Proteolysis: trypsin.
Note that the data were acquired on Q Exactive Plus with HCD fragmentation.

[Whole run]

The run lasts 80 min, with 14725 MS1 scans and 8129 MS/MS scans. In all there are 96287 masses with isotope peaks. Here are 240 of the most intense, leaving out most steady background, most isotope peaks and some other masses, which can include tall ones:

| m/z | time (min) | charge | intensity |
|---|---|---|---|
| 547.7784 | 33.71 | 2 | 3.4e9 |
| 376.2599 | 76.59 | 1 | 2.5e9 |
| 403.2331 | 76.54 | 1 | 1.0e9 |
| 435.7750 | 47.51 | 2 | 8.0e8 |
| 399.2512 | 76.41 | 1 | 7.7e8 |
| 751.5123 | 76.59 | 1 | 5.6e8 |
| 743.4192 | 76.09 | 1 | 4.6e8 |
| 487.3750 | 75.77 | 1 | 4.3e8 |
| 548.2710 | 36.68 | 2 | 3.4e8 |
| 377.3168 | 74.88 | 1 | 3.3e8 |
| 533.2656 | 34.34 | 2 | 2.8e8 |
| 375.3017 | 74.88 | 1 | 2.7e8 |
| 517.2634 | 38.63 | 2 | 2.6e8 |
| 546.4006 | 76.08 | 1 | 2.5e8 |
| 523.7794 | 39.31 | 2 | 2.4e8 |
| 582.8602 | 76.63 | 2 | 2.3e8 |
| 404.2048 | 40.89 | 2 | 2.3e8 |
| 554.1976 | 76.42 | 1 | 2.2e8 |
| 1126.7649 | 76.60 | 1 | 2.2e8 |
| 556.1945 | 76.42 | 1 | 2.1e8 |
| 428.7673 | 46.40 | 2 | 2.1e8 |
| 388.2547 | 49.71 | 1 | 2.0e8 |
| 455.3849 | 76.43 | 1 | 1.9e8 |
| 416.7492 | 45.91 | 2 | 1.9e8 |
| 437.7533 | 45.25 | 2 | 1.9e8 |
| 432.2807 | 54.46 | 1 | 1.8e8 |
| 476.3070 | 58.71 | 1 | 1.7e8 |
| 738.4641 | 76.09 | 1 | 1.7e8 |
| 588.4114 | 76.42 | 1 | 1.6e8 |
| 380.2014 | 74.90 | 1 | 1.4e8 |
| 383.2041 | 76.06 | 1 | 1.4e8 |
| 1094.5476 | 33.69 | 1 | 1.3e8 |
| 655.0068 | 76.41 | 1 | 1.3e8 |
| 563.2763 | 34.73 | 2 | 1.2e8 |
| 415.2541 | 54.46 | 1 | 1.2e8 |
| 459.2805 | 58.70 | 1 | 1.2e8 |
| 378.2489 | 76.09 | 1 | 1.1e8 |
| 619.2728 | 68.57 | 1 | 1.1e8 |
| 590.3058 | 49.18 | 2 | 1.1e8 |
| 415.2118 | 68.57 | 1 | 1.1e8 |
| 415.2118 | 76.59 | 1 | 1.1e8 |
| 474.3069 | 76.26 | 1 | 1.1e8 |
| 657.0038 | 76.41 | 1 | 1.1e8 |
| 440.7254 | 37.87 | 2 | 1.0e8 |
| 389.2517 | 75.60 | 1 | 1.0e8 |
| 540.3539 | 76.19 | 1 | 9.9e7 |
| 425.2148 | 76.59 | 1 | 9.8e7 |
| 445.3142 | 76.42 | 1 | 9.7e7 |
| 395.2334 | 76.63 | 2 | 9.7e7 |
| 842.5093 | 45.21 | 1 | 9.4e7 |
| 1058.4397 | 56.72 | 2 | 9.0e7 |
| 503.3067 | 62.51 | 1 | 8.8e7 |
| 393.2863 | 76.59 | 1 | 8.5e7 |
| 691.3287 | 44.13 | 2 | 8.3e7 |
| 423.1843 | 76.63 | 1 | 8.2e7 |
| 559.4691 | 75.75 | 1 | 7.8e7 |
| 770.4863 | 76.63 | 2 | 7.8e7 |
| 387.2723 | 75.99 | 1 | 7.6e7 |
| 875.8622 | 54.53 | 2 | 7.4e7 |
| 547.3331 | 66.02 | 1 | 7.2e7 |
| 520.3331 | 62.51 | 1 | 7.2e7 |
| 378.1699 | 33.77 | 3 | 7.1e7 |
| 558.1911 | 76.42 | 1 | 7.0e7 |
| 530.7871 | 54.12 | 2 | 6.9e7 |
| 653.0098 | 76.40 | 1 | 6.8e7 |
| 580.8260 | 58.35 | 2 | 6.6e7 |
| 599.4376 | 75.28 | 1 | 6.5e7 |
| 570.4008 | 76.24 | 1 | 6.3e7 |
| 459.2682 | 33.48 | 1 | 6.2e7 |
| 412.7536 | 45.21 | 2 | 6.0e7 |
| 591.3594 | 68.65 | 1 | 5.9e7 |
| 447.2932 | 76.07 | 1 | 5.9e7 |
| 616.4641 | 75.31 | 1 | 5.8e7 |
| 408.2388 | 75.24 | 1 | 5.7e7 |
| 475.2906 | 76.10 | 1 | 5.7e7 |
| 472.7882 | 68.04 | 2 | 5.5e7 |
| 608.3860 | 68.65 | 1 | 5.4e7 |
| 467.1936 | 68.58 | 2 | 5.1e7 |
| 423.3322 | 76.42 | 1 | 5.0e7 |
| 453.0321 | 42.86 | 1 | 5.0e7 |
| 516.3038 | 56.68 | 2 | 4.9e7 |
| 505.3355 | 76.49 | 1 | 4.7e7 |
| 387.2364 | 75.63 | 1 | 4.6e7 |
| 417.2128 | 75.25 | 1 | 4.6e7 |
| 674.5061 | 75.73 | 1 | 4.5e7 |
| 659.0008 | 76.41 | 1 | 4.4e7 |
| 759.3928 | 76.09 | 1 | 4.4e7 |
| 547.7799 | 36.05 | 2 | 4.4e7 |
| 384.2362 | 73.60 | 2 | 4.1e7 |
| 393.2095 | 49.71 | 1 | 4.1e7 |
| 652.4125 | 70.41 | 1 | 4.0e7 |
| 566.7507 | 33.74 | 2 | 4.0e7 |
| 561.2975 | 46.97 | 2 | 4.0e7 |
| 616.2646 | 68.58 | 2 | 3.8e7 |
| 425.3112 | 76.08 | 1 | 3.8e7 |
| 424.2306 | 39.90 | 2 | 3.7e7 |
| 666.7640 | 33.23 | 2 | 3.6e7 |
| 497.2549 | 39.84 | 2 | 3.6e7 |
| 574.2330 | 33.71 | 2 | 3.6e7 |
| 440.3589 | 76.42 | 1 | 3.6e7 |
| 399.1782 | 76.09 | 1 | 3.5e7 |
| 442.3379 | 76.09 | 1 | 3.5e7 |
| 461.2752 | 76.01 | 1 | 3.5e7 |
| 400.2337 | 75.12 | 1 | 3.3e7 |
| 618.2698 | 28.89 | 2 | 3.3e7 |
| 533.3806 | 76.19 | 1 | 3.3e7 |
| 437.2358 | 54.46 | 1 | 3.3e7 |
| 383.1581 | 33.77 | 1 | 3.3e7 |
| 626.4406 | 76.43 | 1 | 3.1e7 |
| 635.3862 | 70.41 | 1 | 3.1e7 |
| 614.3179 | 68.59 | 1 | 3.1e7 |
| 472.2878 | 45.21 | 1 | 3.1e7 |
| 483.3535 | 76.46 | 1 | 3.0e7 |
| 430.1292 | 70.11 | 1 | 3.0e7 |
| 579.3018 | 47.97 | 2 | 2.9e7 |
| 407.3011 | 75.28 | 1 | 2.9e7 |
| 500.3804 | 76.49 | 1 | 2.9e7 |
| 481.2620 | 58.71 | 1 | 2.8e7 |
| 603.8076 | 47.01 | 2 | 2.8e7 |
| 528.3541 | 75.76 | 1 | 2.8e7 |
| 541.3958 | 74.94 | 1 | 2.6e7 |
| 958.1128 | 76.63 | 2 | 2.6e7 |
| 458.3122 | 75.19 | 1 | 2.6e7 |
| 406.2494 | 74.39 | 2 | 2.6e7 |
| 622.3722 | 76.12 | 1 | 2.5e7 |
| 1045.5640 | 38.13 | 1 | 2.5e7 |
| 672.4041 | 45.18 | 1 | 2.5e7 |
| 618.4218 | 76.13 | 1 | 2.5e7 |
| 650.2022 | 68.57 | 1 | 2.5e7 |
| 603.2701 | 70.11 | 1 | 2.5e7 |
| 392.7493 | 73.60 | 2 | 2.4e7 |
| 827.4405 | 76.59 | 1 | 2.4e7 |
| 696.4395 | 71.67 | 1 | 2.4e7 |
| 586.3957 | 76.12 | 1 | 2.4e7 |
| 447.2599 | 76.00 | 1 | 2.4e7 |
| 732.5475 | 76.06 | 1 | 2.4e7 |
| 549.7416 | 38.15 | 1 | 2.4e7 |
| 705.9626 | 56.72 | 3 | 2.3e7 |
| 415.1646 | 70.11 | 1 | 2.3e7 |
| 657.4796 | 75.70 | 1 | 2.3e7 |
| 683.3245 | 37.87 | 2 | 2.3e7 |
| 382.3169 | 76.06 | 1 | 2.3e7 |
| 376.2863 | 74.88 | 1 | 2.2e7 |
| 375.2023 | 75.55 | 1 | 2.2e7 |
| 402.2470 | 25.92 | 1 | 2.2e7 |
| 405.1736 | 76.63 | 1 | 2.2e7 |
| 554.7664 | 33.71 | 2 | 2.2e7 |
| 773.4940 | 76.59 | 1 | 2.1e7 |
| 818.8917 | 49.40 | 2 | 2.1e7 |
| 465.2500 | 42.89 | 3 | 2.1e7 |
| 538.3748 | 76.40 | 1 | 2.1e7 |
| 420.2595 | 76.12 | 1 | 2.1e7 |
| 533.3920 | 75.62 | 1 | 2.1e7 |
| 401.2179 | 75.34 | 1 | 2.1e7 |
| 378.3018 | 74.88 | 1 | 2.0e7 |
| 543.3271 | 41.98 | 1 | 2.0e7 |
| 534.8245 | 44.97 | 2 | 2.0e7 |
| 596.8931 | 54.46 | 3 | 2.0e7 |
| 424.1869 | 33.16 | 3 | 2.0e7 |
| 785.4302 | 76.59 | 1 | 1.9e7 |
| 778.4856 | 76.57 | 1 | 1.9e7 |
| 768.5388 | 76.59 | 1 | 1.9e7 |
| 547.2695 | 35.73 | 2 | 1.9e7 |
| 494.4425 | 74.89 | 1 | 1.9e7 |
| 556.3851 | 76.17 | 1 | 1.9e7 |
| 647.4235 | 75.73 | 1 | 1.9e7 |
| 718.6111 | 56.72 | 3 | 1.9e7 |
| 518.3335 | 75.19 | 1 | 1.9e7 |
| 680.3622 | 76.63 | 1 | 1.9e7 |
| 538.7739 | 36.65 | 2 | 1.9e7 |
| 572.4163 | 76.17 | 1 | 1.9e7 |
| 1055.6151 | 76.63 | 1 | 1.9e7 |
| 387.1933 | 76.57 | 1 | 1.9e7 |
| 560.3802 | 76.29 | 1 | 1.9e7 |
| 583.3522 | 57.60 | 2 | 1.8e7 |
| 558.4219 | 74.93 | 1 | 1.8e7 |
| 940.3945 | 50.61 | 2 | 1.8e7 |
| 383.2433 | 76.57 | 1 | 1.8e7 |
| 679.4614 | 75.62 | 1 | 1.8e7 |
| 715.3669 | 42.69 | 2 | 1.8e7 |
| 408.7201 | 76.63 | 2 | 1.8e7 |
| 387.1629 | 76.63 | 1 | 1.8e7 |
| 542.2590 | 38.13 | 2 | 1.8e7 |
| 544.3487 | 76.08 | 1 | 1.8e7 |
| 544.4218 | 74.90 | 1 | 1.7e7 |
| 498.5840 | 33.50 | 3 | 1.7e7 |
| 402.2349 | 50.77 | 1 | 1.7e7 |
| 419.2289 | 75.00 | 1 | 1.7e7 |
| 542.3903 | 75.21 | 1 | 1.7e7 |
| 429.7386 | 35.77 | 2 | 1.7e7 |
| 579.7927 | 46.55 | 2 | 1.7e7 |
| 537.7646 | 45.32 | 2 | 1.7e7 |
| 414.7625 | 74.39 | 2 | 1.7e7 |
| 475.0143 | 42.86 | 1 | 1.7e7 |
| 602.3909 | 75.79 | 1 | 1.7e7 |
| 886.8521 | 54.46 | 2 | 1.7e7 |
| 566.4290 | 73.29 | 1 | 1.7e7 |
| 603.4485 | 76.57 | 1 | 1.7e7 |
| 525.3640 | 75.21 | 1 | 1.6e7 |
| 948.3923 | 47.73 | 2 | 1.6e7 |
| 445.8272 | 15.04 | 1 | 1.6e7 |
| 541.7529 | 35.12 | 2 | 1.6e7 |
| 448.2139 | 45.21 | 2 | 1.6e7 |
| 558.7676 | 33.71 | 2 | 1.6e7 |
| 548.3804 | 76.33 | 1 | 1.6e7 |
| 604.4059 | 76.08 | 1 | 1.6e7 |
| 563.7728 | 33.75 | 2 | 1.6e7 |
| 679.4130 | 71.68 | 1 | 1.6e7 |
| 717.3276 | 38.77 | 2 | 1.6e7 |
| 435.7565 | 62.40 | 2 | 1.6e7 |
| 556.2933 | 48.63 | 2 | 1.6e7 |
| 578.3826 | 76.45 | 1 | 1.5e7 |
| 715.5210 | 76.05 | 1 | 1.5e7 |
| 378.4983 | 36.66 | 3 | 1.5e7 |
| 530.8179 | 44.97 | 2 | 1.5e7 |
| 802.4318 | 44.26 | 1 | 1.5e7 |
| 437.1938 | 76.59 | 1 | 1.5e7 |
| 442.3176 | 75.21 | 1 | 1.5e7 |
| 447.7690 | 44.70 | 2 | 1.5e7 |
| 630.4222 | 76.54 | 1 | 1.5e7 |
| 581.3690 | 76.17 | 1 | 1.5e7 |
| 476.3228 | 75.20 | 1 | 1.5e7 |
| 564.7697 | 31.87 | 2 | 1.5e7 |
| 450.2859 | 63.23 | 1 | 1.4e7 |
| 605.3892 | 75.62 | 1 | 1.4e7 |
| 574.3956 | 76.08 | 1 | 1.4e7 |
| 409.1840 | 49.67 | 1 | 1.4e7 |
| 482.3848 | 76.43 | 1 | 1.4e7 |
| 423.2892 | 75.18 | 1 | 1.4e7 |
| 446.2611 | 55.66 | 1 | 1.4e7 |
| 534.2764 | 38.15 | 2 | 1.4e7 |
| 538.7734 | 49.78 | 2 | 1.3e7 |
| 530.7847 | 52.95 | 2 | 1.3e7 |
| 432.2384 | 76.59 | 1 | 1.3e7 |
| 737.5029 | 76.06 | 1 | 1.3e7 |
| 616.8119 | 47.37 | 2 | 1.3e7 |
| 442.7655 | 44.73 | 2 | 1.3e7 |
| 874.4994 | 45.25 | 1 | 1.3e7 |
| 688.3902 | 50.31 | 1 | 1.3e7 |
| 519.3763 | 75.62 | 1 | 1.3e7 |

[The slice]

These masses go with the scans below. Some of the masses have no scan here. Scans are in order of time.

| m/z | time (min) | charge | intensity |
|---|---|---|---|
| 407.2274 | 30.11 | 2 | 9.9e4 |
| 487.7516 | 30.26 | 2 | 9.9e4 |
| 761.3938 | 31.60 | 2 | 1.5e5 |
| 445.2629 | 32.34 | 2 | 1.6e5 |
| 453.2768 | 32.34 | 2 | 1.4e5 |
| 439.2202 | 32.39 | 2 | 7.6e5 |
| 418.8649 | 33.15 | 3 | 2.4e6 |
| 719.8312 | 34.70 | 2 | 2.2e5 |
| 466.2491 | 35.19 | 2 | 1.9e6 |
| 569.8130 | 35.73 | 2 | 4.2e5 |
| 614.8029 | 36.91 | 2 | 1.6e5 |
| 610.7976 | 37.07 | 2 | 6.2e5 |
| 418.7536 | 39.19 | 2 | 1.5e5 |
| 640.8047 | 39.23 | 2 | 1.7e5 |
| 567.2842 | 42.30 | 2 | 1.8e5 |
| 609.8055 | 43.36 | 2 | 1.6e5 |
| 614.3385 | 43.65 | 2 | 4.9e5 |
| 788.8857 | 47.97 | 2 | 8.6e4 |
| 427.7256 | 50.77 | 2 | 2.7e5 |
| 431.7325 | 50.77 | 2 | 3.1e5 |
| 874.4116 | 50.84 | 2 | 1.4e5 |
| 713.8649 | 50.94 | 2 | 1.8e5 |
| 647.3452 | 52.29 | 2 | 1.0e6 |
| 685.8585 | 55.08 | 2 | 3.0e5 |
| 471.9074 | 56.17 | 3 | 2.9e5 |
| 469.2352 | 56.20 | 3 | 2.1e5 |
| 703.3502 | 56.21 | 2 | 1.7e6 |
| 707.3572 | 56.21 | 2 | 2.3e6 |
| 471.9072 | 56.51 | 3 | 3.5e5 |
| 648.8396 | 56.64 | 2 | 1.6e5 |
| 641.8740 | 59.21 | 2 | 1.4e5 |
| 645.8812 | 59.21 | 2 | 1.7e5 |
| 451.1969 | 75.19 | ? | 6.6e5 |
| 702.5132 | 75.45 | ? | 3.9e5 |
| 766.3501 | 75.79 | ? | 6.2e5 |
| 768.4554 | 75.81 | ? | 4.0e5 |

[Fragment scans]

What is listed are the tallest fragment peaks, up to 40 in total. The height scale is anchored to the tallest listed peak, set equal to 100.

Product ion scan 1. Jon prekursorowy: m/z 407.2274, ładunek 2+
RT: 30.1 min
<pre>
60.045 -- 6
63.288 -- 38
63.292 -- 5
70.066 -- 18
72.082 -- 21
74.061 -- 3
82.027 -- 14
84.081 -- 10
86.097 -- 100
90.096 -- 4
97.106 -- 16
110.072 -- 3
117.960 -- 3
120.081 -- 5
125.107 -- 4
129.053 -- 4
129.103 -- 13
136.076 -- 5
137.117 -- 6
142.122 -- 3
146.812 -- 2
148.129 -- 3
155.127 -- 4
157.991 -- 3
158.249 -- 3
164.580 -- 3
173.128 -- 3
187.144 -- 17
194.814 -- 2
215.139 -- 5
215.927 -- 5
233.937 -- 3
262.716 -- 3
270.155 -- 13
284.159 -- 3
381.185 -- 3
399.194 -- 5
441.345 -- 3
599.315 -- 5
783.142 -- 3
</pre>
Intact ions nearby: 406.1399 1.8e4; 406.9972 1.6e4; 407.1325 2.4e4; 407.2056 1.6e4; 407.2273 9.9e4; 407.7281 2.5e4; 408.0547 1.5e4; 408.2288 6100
Labelled peaks: 60.045 [S immonium], 74.061 [T immonium], 86.097 [L/I immonium], 137.117 [y1-18], 155.127 [y1], 187.144 [a2], 215.139 [b2], 270.155 [y2], 284.159 [b3-18], 381.185 [y3-18], 399.194 [y3], 599.315 [y5]
Proposed sequence: LTSIEDK[Label:13C(6)15N(2)] (60%); something unlisted (40%)

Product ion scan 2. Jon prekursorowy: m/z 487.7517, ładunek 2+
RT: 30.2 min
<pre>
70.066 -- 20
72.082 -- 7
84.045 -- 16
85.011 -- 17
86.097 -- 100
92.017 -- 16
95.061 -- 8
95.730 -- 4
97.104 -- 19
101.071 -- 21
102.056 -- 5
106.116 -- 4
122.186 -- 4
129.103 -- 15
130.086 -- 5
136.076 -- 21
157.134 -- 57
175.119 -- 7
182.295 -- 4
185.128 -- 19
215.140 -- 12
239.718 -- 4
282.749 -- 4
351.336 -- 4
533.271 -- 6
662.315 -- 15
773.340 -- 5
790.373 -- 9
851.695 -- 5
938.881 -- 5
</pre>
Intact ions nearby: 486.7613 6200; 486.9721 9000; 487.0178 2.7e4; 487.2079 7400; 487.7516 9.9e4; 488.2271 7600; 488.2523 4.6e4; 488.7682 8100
Labelled peaks: 84.045 [E-18 immonium], 86.097 [L/I immonium], 101.071 [Q immonium], 102.056 [E immonium], 136.076 [Y immonium], 157.134 [a2], 185.128 [b2], 533.271 [y4], 662.315 [y5], 773.340 [b7-17], 790.373 [b7]
Proposed sequence: AIQEYNAR[Label:13C(6)15N(4)] (99%)

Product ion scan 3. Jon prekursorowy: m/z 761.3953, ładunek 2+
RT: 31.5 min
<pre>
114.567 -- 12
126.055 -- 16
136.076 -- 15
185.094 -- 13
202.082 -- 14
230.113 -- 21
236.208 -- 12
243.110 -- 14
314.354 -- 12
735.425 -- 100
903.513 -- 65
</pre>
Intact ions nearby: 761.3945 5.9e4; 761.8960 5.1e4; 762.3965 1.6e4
Labelled peaks: 202.082 [internal-SN], 230.113 [b2], 243.110 [internal-QN], 735.425 [y6], 903.513 [y8]
Proposed sequence: QTSNSTPAPQNQIK[Label:13C(6)15N(2)] (60%); something unlisted (40%)

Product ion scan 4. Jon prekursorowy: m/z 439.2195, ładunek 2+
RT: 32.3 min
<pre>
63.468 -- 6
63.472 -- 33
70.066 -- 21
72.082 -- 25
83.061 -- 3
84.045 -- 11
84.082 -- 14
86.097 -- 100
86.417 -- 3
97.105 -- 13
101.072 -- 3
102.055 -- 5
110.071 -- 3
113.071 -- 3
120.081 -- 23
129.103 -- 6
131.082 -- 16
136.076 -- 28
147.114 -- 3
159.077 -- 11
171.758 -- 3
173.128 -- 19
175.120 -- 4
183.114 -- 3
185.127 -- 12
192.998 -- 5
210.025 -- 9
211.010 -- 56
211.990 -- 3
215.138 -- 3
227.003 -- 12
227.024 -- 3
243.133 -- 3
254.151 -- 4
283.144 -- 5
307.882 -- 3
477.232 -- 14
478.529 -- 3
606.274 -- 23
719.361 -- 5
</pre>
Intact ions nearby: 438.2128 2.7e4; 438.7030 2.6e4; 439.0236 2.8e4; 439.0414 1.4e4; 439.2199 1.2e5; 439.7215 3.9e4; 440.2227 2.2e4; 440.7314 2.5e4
Labelled peaks: 84.045 [E-18 immonium], 86.097 [L/I immonium], 102.055 [E immonium], 131.082 [a2], 136.076 [Y immonium], 159.077 [b2], 185.127 [y1], 215.138 [internal-IE-28], 243.133 [internal-IE], 254.151 [b3-18], 477.232 [y3], 606.274 [y4], 719.361 [y5]
Proposed sequence: ASIEYER[Label:13C(6)15N(4)] (98%)

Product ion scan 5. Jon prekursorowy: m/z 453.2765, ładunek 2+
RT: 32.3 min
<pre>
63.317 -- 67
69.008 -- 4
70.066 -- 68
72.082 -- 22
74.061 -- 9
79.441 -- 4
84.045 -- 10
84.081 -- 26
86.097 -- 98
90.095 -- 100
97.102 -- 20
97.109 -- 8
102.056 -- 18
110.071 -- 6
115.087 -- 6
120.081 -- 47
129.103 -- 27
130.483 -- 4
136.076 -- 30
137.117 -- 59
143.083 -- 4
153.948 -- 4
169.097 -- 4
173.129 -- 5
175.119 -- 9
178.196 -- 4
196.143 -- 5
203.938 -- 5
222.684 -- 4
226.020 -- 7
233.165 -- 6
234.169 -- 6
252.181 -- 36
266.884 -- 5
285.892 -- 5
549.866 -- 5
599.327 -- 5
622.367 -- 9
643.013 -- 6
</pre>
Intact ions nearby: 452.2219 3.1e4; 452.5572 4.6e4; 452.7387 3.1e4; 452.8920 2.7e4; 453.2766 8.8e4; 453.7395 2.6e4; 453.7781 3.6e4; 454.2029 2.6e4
Labelled peaks: 70.066 [P immonium], 72.082 [V immonium], 84.045 [E-18 immonium], 102.056 [E immonium], 120.081 [F immonium], 137.117 [y1-18], 234.169 [y2-18], 252.181 [y2], 622.367 [y6]
Proposed sequence: K[Label:13C(6)15N(2)]FVEAAPK[Label:13C(6)15N(2)] (30%); something unlisted (70%)

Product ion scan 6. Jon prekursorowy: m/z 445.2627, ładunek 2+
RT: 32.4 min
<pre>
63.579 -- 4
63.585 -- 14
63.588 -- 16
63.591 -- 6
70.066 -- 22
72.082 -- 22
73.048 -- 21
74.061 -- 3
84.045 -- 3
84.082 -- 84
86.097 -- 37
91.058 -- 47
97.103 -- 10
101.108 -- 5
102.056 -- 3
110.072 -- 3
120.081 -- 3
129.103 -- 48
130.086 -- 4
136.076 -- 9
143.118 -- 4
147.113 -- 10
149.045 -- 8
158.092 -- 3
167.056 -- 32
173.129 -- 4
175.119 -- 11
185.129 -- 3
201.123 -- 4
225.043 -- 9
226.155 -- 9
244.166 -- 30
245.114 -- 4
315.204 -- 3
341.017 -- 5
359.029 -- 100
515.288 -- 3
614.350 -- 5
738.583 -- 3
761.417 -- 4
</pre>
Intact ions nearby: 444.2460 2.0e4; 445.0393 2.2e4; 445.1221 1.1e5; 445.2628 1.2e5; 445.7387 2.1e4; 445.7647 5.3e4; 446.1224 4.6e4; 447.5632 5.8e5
Labelled peaks: 70.066 [P immonium], 72.082 [V immonium], 84.045 [E-18 immonium], 84.082 [K-17 immonium], 101.108 [a1], 102.056 [E immonium], 120.081 [F immonium], 129.103 [y1-18], 130.086 [y1-17], 147.113 [y1], 226.155 [y2-18], 244.166 [y2], 315.204 [y3], 515.288 [y5], 614.350 [y6], 761.417 [y7]
Proposed sequence: KFVEAAPK (99%)

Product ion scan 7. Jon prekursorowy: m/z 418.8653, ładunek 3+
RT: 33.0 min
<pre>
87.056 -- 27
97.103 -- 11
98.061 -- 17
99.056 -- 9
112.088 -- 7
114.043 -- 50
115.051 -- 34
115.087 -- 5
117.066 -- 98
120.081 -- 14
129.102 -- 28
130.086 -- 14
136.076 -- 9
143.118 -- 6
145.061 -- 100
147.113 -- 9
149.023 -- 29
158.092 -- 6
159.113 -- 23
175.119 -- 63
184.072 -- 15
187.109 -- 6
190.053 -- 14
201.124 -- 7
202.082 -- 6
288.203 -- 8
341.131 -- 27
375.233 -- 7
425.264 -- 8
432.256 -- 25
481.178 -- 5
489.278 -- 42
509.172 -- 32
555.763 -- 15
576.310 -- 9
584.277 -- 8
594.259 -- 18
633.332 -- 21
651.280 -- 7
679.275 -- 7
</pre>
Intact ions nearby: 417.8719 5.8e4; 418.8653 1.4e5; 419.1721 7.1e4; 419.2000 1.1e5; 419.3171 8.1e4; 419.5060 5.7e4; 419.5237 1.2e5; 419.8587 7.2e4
Labelled peaks: none
Proposed sequence: no confident match

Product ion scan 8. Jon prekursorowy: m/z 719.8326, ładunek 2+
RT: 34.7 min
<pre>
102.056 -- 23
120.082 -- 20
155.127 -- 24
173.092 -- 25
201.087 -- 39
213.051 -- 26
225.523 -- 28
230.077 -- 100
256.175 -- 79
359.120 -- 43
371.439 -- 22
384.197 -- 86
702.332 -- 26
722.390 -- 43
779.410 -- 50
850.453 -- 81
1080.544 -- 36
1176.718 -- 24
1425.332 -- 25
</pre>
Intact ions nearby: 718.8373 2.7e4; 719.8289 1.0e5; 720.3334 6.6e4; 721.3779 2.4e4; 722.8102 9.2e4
Labelled peaks: 102.056 [E immonium], 155.127 [y1], 173.092 [internal-EA-28], 201.087 [internal-EA], 213.051 [b2-17], 230.077 [b2], 359.120 [b3], 384.197 [y4], 722.390 [y7], 779.410 [y8], 850.453 [y9], 1080.544 [y11]
Proposed sequence: NDETEAGPQLGGDK[Label:13C(6)15N(2)] (99%)

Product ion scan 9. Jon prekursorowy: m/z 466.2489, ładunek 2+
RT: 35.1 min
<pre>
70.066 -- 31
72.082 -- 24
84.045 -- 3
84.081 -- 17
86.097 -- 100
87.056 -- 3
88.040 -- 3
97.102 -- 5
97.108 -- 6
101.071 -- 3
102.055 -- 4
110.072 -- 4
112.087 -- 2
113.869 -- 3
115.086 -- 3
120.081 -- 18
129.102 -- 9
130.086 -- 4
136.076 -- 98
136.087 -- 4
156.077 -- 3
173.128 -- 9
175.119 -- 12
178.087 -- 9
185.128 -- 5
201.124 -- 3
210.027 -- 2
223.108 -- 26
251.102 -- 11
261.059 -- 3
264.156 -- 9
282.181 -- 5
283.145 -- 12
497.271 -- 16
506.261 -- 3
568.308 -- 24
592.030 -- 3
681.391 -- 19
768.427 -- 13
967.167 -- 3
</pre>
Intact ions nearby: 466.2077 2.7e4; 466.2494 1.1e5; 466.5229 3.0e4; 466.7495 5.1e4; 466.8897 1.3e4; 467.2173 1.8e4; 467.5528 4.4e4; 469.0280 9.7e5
Labelled peaks: 70.066 [P immonium], 84.045 [Q-17 immonium], 86.097 [L/I immonium], 101.071 [Q immonium], 136.076 [Y immonium], 173.128 [internal-SI-28], 185.128 [y1], 201.124 [internal-SI], 223.108 [a2], 251.102 [b2], 282.181 [y2], 497.271 [y4], 568.308 [y5], 681.391 [y6], 768.427 [y7]
Proposed sequence: YSIASQPR[Label:13C(6)15N(4)] (99%)

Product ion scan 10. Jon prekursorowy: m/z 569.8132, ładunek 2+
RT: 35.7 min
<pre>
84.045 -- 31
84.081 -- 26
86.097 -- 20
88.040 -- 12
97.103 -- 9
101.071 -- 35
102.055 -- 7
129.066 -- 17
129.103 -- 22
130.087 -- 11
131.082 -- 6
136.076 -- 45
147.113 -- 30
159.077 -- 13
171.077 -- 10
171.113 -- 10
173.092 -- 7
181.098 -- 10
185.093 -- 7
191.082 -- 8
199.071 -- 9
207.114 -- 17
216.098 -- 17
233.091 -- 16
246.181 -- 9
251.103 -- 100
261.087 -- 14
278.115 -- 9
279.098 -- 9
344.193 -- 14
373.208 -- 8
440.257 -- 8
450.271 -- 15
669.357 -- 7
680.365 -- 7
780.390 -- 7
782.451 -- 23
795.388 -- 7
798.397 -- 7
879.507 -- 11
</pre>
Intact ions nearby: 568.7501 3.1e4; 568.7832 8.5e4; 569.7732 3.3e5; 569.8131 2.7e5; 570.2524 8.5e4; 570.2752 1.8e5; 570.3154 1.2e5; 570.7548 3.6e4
Labelled peaks: 86.097 [L/I immonium], 131.082 [a2], 159.077 [b2], 440.257 [y9^2], 782.451 [y8], 879.507 [y9]
Proposed sequence: SATPPSSITAAK[Label:13C(6)15N(2)] (40%); something unlisted (60%)

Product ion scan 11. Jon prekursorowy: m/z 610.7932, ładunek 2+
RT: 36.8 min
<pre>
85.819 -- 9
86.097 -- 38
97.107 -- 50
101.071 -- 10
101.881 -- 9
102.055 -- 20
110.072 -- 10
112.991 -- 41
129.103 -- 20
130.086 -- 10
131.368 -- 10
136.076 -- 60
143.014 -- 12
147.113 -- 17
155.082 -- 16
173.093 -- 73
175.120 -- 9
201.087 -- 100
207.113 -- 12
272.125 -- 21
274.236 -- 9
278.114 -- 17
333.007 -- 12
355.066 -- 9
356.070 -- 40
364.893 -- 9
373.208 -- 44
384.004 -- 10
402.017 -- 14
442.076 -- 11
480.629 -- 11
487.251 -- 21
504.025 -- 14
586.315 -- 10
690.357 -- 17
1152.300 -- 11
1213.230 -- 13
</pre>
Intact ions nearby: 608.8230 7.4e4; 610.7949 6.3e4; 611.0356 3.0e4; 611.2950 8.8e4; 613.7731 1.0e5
Labelled peaks: 102.055 [E immonium], 129.103 [y1-18], 130.086 [y1-17], 136.076 [Y immonium], 147.113 [y1], 173.093 [a2], 201.087 [b2], 272.125 [b3], 373.208 [y3], 487.251 [y4], 586.315 [y5]
Proposed sequence: AEAEAYVNPEK (99%)

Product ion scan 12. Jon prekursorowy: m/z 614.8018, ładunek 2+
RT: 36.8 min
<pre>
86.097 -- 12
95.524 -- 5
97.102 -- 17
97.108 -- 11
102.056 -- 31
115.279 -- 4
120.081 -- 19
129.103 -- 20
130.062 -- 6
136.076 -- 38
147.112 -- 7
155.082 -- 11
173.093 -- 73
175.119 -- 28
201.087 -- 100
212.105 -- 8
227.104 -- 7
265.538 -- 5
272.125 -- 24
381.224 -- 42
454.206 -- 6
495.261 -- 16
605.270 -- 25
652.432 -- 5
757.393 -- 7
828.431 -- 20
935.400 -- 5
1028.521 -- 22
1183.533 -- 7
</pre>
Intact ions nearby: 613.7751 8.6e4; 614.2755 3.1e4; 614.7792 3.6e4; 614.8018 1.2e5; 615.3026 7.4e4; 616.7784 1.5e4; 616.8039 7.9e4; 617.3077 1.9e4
Against scan 11, the neutral mass is about 8.02 Da heavier. Recurring here: scan 11's b2 and b3. Shifted by that mass: scan 11's y3 to 381.224, y4 to 495.261.
Labelled peaks: 102.056 [E immonium], 136.076 [Y immonium], 173.093 [a2], 201.087 [b2], 212.105 [internal-NP], 227.104 [internal-PE], 272.125 [b3], 381.224 [y3], 495.261 [y4], 757.393 [y6], 828.431 [y7], 1028.521 [y9]
Proposed sequence: AEAEAYVNPEK[Label:13C(6)15N(2)] (99%)

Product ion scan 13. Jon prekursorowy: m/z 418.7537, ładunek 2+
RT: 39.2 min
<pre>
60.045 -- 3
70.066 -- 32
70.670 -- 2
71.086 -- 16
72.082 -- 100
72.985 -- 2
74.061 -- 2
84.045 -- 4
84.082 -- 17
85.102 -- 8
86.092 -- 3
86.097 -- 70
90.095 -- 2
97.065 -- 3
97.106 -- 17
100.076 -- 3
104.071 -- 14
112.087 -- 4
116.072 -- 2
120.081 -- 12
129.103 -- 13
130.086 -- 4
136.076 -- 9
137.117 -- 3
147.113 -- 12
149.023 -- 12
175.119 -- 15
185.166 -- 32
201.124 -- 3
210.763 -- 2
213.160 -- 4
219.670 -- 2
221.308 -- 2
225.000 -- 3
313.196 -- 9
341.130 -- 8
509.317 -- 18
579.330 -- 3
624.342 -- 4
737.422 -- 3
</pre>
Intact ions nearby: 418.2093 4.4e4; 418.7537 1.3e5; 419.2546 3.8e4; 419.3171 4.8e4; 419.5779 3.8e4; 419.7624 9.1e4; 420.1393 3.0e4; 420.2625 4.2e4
Labelled peaks: 60.045 [S immonium], 70.066 [P immonium], 72.082 [V immonium], 86.097 [L/I immonium], 137.117 [y1-18], 185.166 [a2], 213.160 [b2], 313.196 [y3], 509.317 [y5], 624.342 [y6], 737.422 [y7]
Proposed sequence: VLDPVSAK[Label:13C(6)15N(2)] (50%); something unlisted (50%)

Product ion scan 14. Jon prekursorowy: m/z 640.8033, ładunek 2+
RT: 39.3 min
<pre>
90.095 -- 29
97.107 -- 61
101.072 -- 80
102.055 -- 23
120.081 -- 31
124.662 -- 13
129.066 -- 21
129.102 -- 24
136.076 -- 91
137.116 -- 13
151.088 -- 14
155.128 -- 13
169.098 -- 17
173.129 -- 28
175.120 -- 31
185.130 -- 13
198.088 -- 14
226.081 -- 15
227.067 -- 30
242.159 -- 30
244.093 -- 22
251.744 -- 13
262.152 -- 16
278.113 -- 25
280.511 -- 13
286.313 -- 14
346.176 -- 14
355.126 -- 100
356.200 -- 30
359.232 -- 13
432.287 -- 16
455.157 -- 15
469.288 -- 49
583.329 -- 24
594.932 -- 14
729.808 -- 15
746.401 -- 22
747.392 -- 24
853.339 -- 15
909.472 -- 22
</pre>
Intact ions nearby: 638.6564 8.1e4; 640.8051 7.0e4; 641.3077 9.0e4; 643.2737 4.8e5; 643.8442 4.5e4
Labelled peaks: 101.072 [a1], 136.076 [Y immonium], 137.116 [y1-18], 155.128 [y1], 226.081 [b2-18], 227.067 [b2-17], 242.159 [y2], 244.093 [b2], 278.113 [internal-YN], 355.126 [b3-17], 356.200 [y3], 469.288 [y4], 583.329 [y5], 746.401 [y6]
Proposed sequence: QDQYYNLNSK[Label:13C(6)15N(2)] (99%)

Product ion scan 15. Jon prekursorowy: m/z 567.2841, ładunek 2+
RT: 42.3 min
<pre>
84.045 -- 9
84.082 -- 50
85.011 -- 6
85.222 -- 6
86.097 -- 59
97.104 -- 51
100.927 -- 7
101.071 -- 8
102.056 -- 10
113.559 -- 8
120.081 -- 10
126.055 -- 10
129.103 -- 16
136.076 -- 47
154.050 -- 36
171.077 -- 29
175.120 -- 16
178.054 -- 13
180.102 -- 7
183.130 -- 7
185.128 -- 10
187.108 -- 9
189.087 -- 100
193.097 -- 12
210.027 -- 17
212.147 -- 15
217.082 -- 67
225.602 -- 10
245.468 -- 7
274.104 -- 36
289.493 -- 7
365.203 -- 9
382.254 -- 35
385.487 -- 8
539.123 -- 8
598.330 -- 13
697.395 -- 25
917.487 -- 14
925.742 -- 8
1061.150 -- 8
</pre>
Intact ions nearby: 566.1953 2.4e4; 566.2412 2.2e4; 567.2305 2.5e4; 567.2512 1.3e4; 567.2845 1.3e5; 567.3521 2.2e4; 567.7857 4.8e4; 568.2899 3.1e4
Labelled peaks: 84.045 [E-18 immonium], 86.097 [L/I immonium], 102.056 [E immonium], 136.076 [Y immonium], 189.087 [a2], 212.147 [y2], 217.082 [b2], 274.104 [b3], 382.254 [y4], 598.330 [y6], 697.395 [y7], 917.487 [y9]
Proposed sequence: SEGYVTDGLGK[Label:13C(6)15N(2)] (99%)

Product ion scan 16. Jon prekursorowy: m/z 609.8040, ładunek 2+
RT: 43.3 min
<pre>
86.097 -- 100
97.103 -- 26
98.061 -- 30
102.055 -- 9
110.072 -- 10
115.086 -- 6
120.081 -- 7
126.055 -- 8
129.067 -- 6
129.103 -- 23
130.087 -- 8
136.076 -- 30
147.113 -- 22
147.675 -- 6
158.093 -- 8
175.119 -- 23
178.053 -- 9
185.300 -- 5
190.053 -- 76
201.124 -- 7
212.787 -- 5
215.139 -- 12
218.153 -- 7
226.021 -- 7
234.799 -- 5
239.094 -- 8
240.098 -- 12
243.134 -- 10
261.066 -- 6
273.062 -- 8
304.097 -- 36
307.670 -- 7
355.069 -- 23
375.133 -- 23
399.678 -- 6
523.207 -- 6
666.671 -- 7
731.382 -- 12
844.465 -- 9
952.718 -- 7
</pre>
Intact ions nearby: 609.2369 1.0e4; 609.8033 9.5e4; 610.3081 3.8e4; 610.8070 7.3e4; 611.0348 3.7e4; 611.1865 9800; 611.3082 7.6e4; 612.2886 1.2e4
Labelled peaks: 86.097 [L/I immonium], 110.072 [H immonium], 129.103 [y1-18], 130.087 [y1-17], 136.076 [Y immonium], 147.113 [y1], 190.053 [b1], 240.098 [b2-64], 304.097 [b2], 375.133 [b3], 731.382 [y6], 844.465 [y7]
Proposed sequence: [Acetyl]-M[Oxidation]NALYNHAVK (98%)

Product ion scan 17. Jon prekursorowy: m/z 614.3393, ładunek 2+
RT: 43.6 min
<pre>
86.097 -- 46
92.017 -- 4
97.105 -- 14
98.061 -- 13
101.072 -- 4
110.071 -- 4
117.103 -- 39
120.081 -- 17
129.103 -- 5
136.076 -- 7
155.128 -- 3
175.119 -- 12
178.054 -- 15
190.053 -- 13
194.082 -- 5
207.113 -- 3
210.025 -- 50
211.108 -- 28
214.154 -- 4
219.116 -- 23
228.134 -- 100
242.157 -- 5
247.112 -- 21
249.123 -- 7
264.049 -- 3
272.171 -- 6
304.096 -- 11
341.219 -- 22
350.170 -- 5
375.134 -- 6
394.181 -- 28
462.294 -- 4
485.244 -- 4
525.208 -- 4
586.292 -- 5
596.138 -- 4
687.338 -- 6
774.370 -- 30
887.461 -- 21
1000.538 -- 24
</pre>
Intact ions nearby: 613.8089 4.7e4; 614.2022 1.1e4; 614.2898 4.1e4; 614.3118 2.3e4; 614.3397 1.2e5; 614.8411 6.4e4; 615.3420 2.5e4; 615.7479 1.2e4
Labelled peaks: 86.097 [L/I immonium], 101.072 [Q immonium], 155.128 [y1], 211.108 [b2-17], 228.134 [b2], 242.157 [y2], 341.219 [b3], 485.244 [y4], 586.292 [y5], 687.338 [y6], 774.370 [y7], 887.461 [y8], 1000.538 [y9]
Proposed sequence: VQLLSTTQDSK[Label:13C(6)15N(2)] (99%)

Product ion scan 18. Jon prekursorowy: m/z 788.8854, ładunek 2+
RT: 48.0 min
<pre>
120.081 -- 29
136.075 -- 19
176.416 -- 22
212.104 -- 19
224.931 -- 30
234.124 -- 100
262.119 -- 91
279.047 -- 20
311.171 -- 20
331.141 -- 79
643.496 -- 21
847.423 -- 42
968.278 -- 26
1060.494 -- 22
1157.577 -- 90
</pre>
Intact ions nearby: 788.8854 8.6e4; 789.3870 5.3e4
Labelled peaks: 120.081 [F immonium], 212.104 [internal-PN], 234.124 [a2], 262.119 [b2], 311.171 [internal-PNV], 331.141 [b3-18], 847.423 [y8], 1157.577 [y11]
Proposed sequence: NFSAPNVSSSSNSLR[Label:13C(6)15N(4)] (60%); something unlisted (40%)

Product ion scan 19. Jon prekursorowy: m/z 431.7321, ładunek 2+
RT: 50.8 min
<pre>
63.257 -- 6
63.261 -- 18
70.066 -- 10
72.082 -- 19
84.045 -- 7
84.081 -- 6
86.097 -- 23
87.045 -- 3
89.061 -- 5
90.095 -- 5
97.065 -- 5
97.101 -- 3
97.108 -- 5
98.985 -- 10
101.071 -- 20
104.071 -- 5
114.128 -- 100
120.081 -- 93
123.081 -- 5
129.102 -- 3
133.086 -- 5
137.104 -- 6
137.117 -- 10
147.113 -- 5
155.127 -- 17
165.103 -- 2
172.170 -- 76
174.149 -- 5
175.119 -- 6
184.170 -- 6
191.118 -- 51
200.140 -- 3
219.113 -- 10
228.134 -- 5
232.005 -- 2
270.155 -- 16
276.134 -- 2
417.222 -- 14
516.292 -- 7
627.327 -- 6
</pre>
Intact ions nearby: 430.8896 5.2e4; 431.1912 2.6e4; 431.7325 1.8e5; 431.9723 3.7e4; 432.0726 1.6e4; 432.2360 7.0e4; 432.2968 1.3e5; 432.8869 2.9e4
Labelled peaks: 72.082 [V immonium], 84.045 [Q-17 immonium], 101.071 [Q immonium], 120.081 [F immonium], 137.117 [y1-18], 155.127 [y1], 191.118 [a2], 219.113 [b2], 270.155 [y2], 417.222 [y3], 516.292 [y4], 627.327 [y5-17]
Proposed sequence: AFQVFDK[Label:13C(6)15N(2)] (85%); something unlisted (15%)

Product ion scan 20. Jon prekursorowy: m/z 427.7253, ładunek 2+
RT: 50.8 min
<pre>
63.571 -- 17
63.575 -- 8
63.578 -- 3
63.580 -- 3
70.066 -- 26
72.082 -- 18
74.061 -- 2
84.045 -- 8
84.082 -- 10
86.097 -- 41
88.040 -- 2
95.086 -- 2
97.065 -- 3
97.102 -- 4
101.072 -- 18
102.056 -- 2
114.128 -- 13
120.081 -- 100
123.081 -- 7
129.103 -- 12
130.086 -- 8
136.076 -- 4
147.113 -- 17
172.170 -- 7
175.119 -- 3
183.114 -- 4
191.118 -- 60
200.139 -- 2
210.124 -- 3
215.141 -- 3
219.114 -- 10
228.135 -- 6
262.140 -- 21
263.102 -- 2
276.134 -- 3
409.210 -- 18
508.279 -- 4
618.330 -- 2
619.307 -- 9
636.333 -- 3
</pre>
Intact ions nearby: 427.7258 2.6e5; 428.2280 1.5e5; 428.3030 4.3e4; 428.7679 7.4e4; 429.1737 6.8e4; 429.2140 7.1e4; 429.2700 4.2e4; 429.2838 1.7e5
Against scan 19, the neutral mass is about 8.01 Da lighter. Recurring here: scan 19's b2. Moved by the same mass: scan 19's y1 to 147.113, y2 to 262.140, y3 to 409.210, y4 to 508.279.
Labelled peaks: 72.082 [V immonium], 84.045 [Q-17 immonium], 84.082 [K-17 immonium], 88.040 [D immonium], 101.072 [Q immonium], 120.081 [F immonium], 129.103 [y1-18], 130.086 [y1-17], 147.113 [y1], 191.118 [a2], 200.139 [internal-QV-28], 219.114 [b2], 228.135 [internal-QV], 262.140 [y2], 263.102 [internal-FD], 276.134 [internal-FQ], 409.210 [y3], 508.279 [y4], 618.330 [y5-18], 619.307 [y5-17], 636.333 [y5]
Proposed sequence: AFQVFDK (99%)

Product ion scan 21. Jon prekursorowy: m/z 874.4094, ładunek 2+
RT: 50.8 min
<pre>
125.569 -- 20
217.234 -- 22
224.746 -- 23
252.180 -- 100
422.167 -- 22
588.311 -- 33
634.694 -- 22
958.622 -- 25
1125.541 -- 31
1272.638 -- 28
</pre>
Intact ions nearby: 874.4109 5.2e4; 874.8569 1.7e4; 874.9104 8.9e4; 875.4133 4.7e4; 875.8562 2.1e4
Labelled peaks: 252.180 [y2], 1125.541 [y10], 1272.638 [y11]
Proposed sequence: TSESAFDTTANEEIPK[Label:13C(6)15N(2)] (60%); something unlisted (40%)

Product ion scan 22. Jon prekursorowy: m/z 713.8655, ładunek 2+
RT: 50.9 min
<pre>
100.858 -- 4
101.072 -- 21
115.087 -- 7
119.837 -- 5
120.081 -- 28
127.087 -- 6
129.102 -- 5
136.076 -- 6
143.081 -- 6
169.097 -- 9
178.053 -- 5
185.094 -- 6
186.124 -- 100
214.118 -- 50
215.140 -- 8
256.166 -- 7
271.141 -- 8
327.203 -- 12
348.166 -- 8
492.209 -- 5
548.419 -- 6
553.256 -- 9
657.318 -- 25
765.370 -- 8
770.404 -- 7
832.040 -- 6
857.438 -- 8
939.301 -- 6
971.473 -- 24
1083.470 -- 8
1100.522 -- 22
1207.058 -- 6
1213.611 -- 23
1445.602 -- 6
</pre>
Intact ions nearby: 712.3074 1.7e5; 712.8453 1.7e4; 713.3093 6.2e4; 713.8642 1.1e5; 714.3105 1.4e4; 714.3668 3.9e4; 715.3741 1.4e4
Labelled peaks: 186.124 [a2], 214.118 [b2], 256.166 [y2], 327.203 [b3], 553.256 [b5-17], 657.318 [b6], 770.404 [b7], 857.438 [b8], 971.473 [y9], 1100.522 [y10], 1213.611 [y11]
Proposed sequence: NVLENSLSEANAR[Label:13C(6)15N(4)] (99%)

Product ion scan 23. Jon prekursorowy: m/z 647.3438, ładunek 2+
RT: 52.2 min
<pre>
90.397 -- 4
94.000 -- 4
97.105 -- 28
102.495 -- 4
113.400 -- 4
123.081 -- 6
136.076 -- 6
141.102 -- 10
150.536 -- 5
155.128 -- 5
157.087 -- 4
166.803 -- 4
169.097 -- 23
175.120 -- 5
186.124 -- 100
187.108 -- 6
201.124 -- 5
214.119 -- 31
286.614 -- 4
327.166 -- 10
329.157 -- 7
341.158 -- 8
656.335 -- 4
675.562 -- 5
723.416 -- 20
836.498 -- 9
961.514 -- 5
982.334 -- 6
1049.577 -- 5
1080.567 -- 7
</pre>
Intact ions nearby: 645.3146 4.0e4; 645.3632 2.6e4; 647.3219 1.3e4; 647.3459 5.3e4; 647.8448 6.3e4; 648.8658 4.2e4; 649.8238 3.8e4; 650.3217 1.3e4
Labelled peaks: 155.128 [y1], 186.124 [a2], 214.119 [b2], 327.166 [internal-PTQ], 723.416 [y6], 836.498 [y7], 1080.567 [y9]
Proposed sequence: NVEDLPTQLEK[Label:13C(6)15N(2)] (75%); something unlisted (25%)

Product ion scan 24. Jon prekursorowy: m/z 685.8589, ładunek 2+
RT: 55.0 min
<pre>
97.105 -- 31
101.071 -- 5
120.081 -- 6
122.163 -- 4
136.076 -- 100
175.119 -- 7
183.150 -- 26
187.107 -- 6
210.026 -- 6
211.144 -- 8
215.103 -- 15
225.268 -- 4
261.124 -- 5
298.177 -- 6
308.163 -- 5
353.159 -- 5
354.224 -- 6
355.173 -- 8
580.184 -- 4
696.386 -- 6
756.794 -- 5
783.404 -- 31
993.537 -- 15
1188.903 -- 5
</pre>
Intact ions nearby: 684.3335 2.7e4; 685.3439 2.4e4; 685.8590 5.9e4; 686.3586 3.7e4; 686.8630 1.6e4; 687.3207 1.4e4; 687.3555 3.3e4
Labelled peaks: 101.071 [Q immonium], 136.076 [Y immonium], 183.150 [internal-PI-28], 187.107 [a2], 211.144 [internal-PI], 215.103 [b2], 261.124 [internal-YP], 298.177 [internal-PIS], 354.224 [y3], 696.386 [y6], 783.404 [y7], 993.537 [y9]
Proposed sequence: VDYPISLNDAQK[Label:13C(6)15N(2)] (85%); something unlisted (15%)

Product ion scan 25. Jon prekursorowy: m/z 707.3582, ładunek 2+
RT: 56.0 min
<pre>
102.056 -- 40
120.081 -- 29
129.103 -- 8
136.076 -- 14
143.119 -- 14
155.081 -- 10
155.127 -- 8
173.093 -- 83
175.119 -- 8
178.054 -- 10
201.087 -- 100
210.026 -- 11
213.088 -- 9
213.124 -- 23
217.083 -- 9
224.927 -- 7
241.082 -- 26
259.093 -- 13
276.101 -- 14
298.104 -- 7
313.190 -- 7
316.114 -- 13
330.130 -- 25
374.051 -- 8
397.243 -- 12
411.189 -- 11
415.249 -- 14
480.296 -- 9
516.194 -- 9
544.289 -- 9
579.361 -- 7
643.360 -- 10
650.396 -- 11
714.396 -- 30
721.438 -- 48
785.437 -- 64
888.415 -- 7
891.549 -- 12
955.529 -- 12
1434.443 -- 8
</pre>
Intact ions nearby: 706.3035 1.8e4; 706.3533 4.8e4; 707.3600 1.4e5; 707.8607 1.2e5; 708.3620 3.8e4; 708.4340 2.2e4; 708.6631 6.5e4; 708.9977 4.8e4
Labelled peaks: 102.056 [E immonium], 155.127 [y1], 173.093 [a2], 201.087 [b2], 241.082 [internal-EE-18], 259.093 [internal-EE], 298.104 [internal-EEG-18], 313.190 [internal-GIAA], 316.114 [internal-EEG], 330.130 [b3], 415.249 [y3], 516.194 [b5], 544.289 [y4], 579.361 [y5-64], 643.360 [y5], 650.396 [y6-64], 714.396 [y6], 721.438 [y7-64], 785.437 [y7]
Proposed sequence: AEEEGIAAVEM[Oxidation]LK[Label:13C(6)15N(2)] (99%)

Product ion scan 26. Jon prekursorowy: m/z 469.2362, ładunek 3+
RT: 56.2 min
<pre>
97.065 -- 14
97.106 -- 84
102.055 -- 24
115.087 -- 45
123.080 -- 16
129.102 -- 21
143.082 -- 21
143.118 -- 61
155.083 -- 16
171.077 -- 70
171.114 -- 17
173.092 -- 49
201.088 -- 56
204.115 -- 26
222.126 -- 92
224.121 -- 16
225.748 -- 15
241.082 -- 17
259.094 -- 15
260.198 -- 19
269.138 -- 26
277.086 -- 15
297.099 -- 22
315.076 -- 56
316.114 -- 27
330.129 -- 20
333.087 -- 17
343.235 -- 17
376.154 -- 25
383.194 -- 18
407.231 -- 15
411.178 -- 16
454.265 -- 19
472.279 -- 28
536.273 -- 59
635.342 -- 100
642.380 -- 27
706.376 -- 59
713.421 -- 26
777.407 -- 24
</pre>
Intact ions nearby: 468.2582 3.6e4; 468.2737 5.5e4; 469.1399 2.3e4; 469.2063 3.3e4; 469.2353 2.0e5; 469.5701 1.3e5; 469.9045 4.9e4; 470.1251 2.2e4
Compared with scan 25, the neutral mass is about 8.02 Da lighter. Recurring here: scan 25's b2 and b3. Moved by the same mass: that scan's y3 to 407.231, y4 to 536.273, y5 to 635.342, y6 to 706.376, y7 to 777.407.
Labelled peaks: 102.055 [E immonium], 129.102 [y1-18], 173.092 [a2], 201.088 [b2], 260.198 [y2], 316.114 [internal-EEG], 330.129 [b3], 343.235 [y3-64], 376.154 [internal-VEM[Oxidation]], 407.231 [y3], 472.279 [y4-64], 536.273 [y4], 635.342 [y5], 642.380 [y6-64], 706.376 [y6], 713.421 [y7-64], 777.407 [y7]
Proposed sequence: AEEEGIAAVEM[Oxidation]LK (99%)

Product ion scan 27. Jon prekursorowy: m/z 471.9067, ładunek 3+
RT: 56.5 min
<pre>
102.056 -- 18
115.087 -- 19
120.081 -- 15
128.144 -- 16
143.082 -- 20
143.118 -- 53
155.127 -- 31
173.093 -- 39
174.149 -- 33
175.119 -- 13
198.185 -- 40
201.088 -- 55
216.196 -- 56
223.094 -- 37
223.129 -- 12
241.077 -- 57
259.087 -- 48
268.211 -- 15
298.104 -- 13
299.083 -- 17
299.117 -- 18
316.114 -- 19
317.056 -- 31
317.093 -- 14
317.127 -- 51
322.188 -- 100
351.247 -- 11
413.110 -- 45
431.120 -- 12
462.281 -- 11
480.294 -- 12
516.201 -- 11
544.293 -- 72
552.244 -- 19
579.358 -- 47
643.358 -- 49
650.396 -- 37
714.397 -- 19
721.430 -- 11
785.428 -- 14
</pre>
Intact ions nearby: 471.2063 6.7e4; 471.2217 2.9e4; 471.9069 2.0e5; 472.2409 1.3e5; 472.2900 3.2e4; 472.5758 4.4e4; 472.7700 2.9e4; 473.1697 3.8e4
Same neutral mass as scan 25, at another charge and at about the same time. Shared peaks include scan 25's b2, b5, y1, y4, y5, y6 and y7.
Labelled peaks: 102.056 [E immonium], 155.127 [y1], 173.093 [a2], 201.088 [b2], 268.211 [y2], 298.104 [internal-EEG-18], 316.114 [internal-EEG], 322.188 [y5^2], 351.247 [y3-64], 480.294 [y4-64], 516.201 [b5], 544.293 [y4], 579.358 [y5-64], 643.358 [y5], 650.396 [y6-64], 714.397 [y6], 785.428 [y7]
Proposed sequence: AEEEGIAAVEM[Oxidation]LK[Label:13C(6)15N(2)] (99%)

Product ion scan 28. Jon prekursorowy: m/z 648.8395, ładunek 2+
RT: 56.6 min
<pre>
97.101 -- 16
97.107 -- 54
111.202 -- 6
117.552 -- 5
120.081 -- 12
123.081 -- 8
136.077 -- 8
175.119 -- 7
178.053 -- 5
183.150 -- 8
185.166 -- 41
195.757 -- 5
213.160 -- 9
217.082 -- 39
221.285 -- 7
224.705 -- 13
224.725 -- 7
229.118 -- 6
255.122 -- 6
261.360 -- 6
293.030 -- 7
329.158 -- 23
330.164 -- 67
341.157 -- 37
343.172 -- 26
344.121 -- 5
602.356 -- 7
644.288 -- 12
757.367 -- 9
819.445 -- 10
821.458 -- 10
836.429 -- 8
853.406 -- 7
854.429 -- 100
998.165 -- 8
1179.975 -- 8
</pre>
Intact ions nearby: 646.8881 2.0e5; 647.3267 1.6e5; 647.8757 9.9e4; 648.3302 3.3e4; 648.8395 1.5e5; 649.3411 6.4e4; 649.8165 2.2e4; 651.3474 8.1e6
Labelled peaks: 217.082 [b2], 330.164 [b3], 644.288 [y6], 757.367 [y7], 836.429 [y8-18], 854.429 [y8]
Proposed sequence: TDIIPIASGEDR[Label:13C(6)15N(4)] (80%); something unlisted (20%)

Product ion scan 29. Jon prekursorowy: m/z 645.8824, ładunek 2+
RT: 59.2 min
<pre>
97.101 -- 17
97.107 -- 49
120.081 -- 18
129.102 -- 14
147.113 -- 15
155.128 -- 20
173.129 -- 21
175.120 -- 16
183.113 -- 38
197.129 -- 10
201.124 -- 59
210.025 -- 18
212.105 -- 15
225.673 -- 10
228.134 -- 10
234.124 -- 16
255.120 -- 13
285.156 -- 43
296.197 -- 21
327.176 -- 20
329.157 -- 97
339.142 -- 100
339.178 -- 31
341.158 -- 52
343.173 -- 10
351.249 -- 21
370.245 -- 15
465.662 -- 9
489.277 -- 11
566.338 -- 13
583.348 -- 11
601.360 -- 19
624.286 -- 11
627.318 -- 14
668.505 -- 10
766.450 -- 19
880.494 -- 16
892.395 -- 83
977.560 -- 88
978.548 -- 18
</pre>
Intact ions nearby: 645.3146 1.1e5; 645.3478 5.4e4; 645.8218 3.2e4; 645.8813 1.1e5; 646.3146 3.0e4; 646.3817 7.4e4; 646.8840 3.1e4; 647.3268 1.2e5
Labelled peaks: 155.128 [y1], 173.129 [a2], 183.113 [b2-18], 201.124 [b2], 296.197 [b3-18], 351.249 [y3], 489.277 [y9^2], 566.338 [y5], 766.450 [y7], 880.494 [y8], 977.560 [y9]
Proposed sequence: ISIPNSITNPVK[Label:13C(6)15N(2)] (99%)

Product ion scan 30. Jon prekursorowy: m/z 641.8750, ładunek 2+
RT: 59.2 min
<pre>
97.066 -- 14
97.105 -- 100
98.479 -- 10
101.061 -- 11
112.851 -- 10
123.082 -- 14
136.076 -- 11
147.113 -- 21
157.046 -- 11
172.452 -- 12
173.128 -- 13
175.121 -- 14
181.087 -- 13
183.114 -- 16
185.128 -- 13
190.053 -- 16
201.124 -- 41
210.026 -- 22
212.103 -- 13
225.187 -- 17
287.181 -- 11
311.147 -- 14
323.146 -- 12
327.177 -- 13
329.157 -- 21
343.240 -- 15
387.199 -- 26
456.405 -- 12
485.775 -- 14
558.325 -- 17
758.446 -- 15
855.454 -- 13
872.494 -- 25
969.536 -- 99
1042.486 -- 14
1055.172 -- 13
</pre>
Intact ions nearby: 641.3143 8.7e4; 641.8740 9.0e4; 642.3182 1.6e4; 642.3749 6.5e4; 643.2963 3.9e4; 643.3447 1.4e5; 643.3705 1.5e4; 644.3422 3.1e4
Against scan 29, the neutral mass is about 8.01 Da lighter. The peaks in common include that scan's b2. Moved by the same mass: that scan's y1 to 147.113, y3 to 343.240, y5 to 558.325, y7 to 758.446, y8 to 872.494.
Labelled peaks: 147.113 [y1], 173.128 [a2], 183.114 [b2-18], 201.124 [b2], 343.240 [y3], 558.325 [y5], 758.446 [y7], 855.454 [y8-17], 872.494 [y8], 969.536 [y9]
Proposed sequence: ISIPNSITNPVK (99%)

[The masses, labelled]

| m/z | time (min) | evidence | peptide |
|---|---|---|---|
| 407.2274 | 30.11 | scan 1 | LTSIEDK[Label:13C(6)15N(2)] (uncertain) |
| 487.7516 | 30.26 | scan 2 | AIQEYNAR[Label:13C(6)15N(4)] |
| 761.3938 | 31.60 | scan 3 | QTSNSTPAPQNQIK[Label:13C(6)15N(2)] (uncertain) |
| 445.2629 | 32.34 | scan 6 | KFVEAAPK |
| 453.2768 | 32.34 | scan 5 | K[Label:13C(6)15N(2)]FVEAAPK[Label:13C(6)15N(2)] (only a guess) |
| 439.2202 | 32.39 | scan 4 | ASIEYER[Label:13C(6)15N(4)] |
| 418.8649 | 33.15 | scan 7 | unknown |
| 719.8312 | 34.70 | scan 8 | NDETEAGPQLGGDK[Label:13C(6)15N(2)] |
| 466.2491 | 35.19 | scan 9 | YSIASQPR[Label:13C(6)15N(4)] |
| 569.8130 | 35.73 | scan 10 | SATPPSSITAAK[Label:13C(6)15N(2)] (only a guess) |
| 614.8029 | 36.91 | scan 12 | AEAEAYVNPEK[Label:13C(6)15N(2)] |
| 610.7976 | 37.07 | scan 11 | AEAEAYVNPEK |
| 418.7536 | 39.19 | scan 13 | VLDPVSAK[Label:13C(6)15N(2)] (uncertain) |
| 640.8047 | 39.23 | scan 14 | QDQYYNLNSK[Label:13C(6)15N(2)] |
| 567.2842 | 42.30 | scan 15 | SEGYVTDGLGK[Label:13C(6)15N(2)] |
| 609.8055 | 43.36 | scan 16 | [Acetyl]-M[Oxidation]NALYNHAVK |
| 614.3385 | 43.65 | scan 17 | VQLLSTTQDSK[Label:13C(6)15N(2)] |
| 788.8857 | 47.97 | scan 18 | NFSAPNVSSSSNSLR[Label:13C(6)15N(4)] (uncertain) |
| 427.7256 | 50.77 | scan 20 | AFQVFDK |
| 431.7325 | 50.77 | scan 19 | AFQVFDK[Label:13C(6)15N(2)] |
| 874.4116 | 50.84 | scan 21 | TSESAFDTTANEEIPK[Label:13C(6)15N(2)] (uncertain) |
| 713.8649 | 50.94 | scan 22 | NVLENSLSEANAR[Label:13C(6)15N(4)] |
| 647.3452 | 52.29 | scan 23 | NVEDLPTQLEK[Label:13C(6)15N(2)] (uncertain) |
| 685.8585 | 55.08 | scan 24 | VDYPISLNDAQK[Label:13C(6)15N(2)] |
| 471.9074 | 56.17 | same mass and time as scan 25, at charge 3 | AEEEGIAAVEM[Oxidation]LK[Label:13C(6)15N(2)] |
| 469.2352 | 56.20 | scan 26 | AEEEGIAAVEM[Oxidation]LK |
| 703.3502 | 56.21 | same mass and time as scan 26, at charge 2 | AEEEGIAAVEM[Oxidation]LK |
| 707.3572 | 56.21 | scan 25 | AEEEGIAAVEM[Oxidation]LK[Label:13C(6)15N(2)] |
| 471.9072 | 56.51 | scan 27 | AEEEGIAAVEM[Oxidation]LK[Label:13C(6)15N(2)] |
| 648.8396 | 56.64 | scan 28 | TDIIPIASGEDR[Label:13C(6)15N(4)] (uncertain) |
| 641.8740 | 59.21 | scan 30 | ISIPNSITNPVK |
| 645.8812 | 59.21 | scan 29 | ISIPNSITNPVK[Label:13C(6)15N(2)] |
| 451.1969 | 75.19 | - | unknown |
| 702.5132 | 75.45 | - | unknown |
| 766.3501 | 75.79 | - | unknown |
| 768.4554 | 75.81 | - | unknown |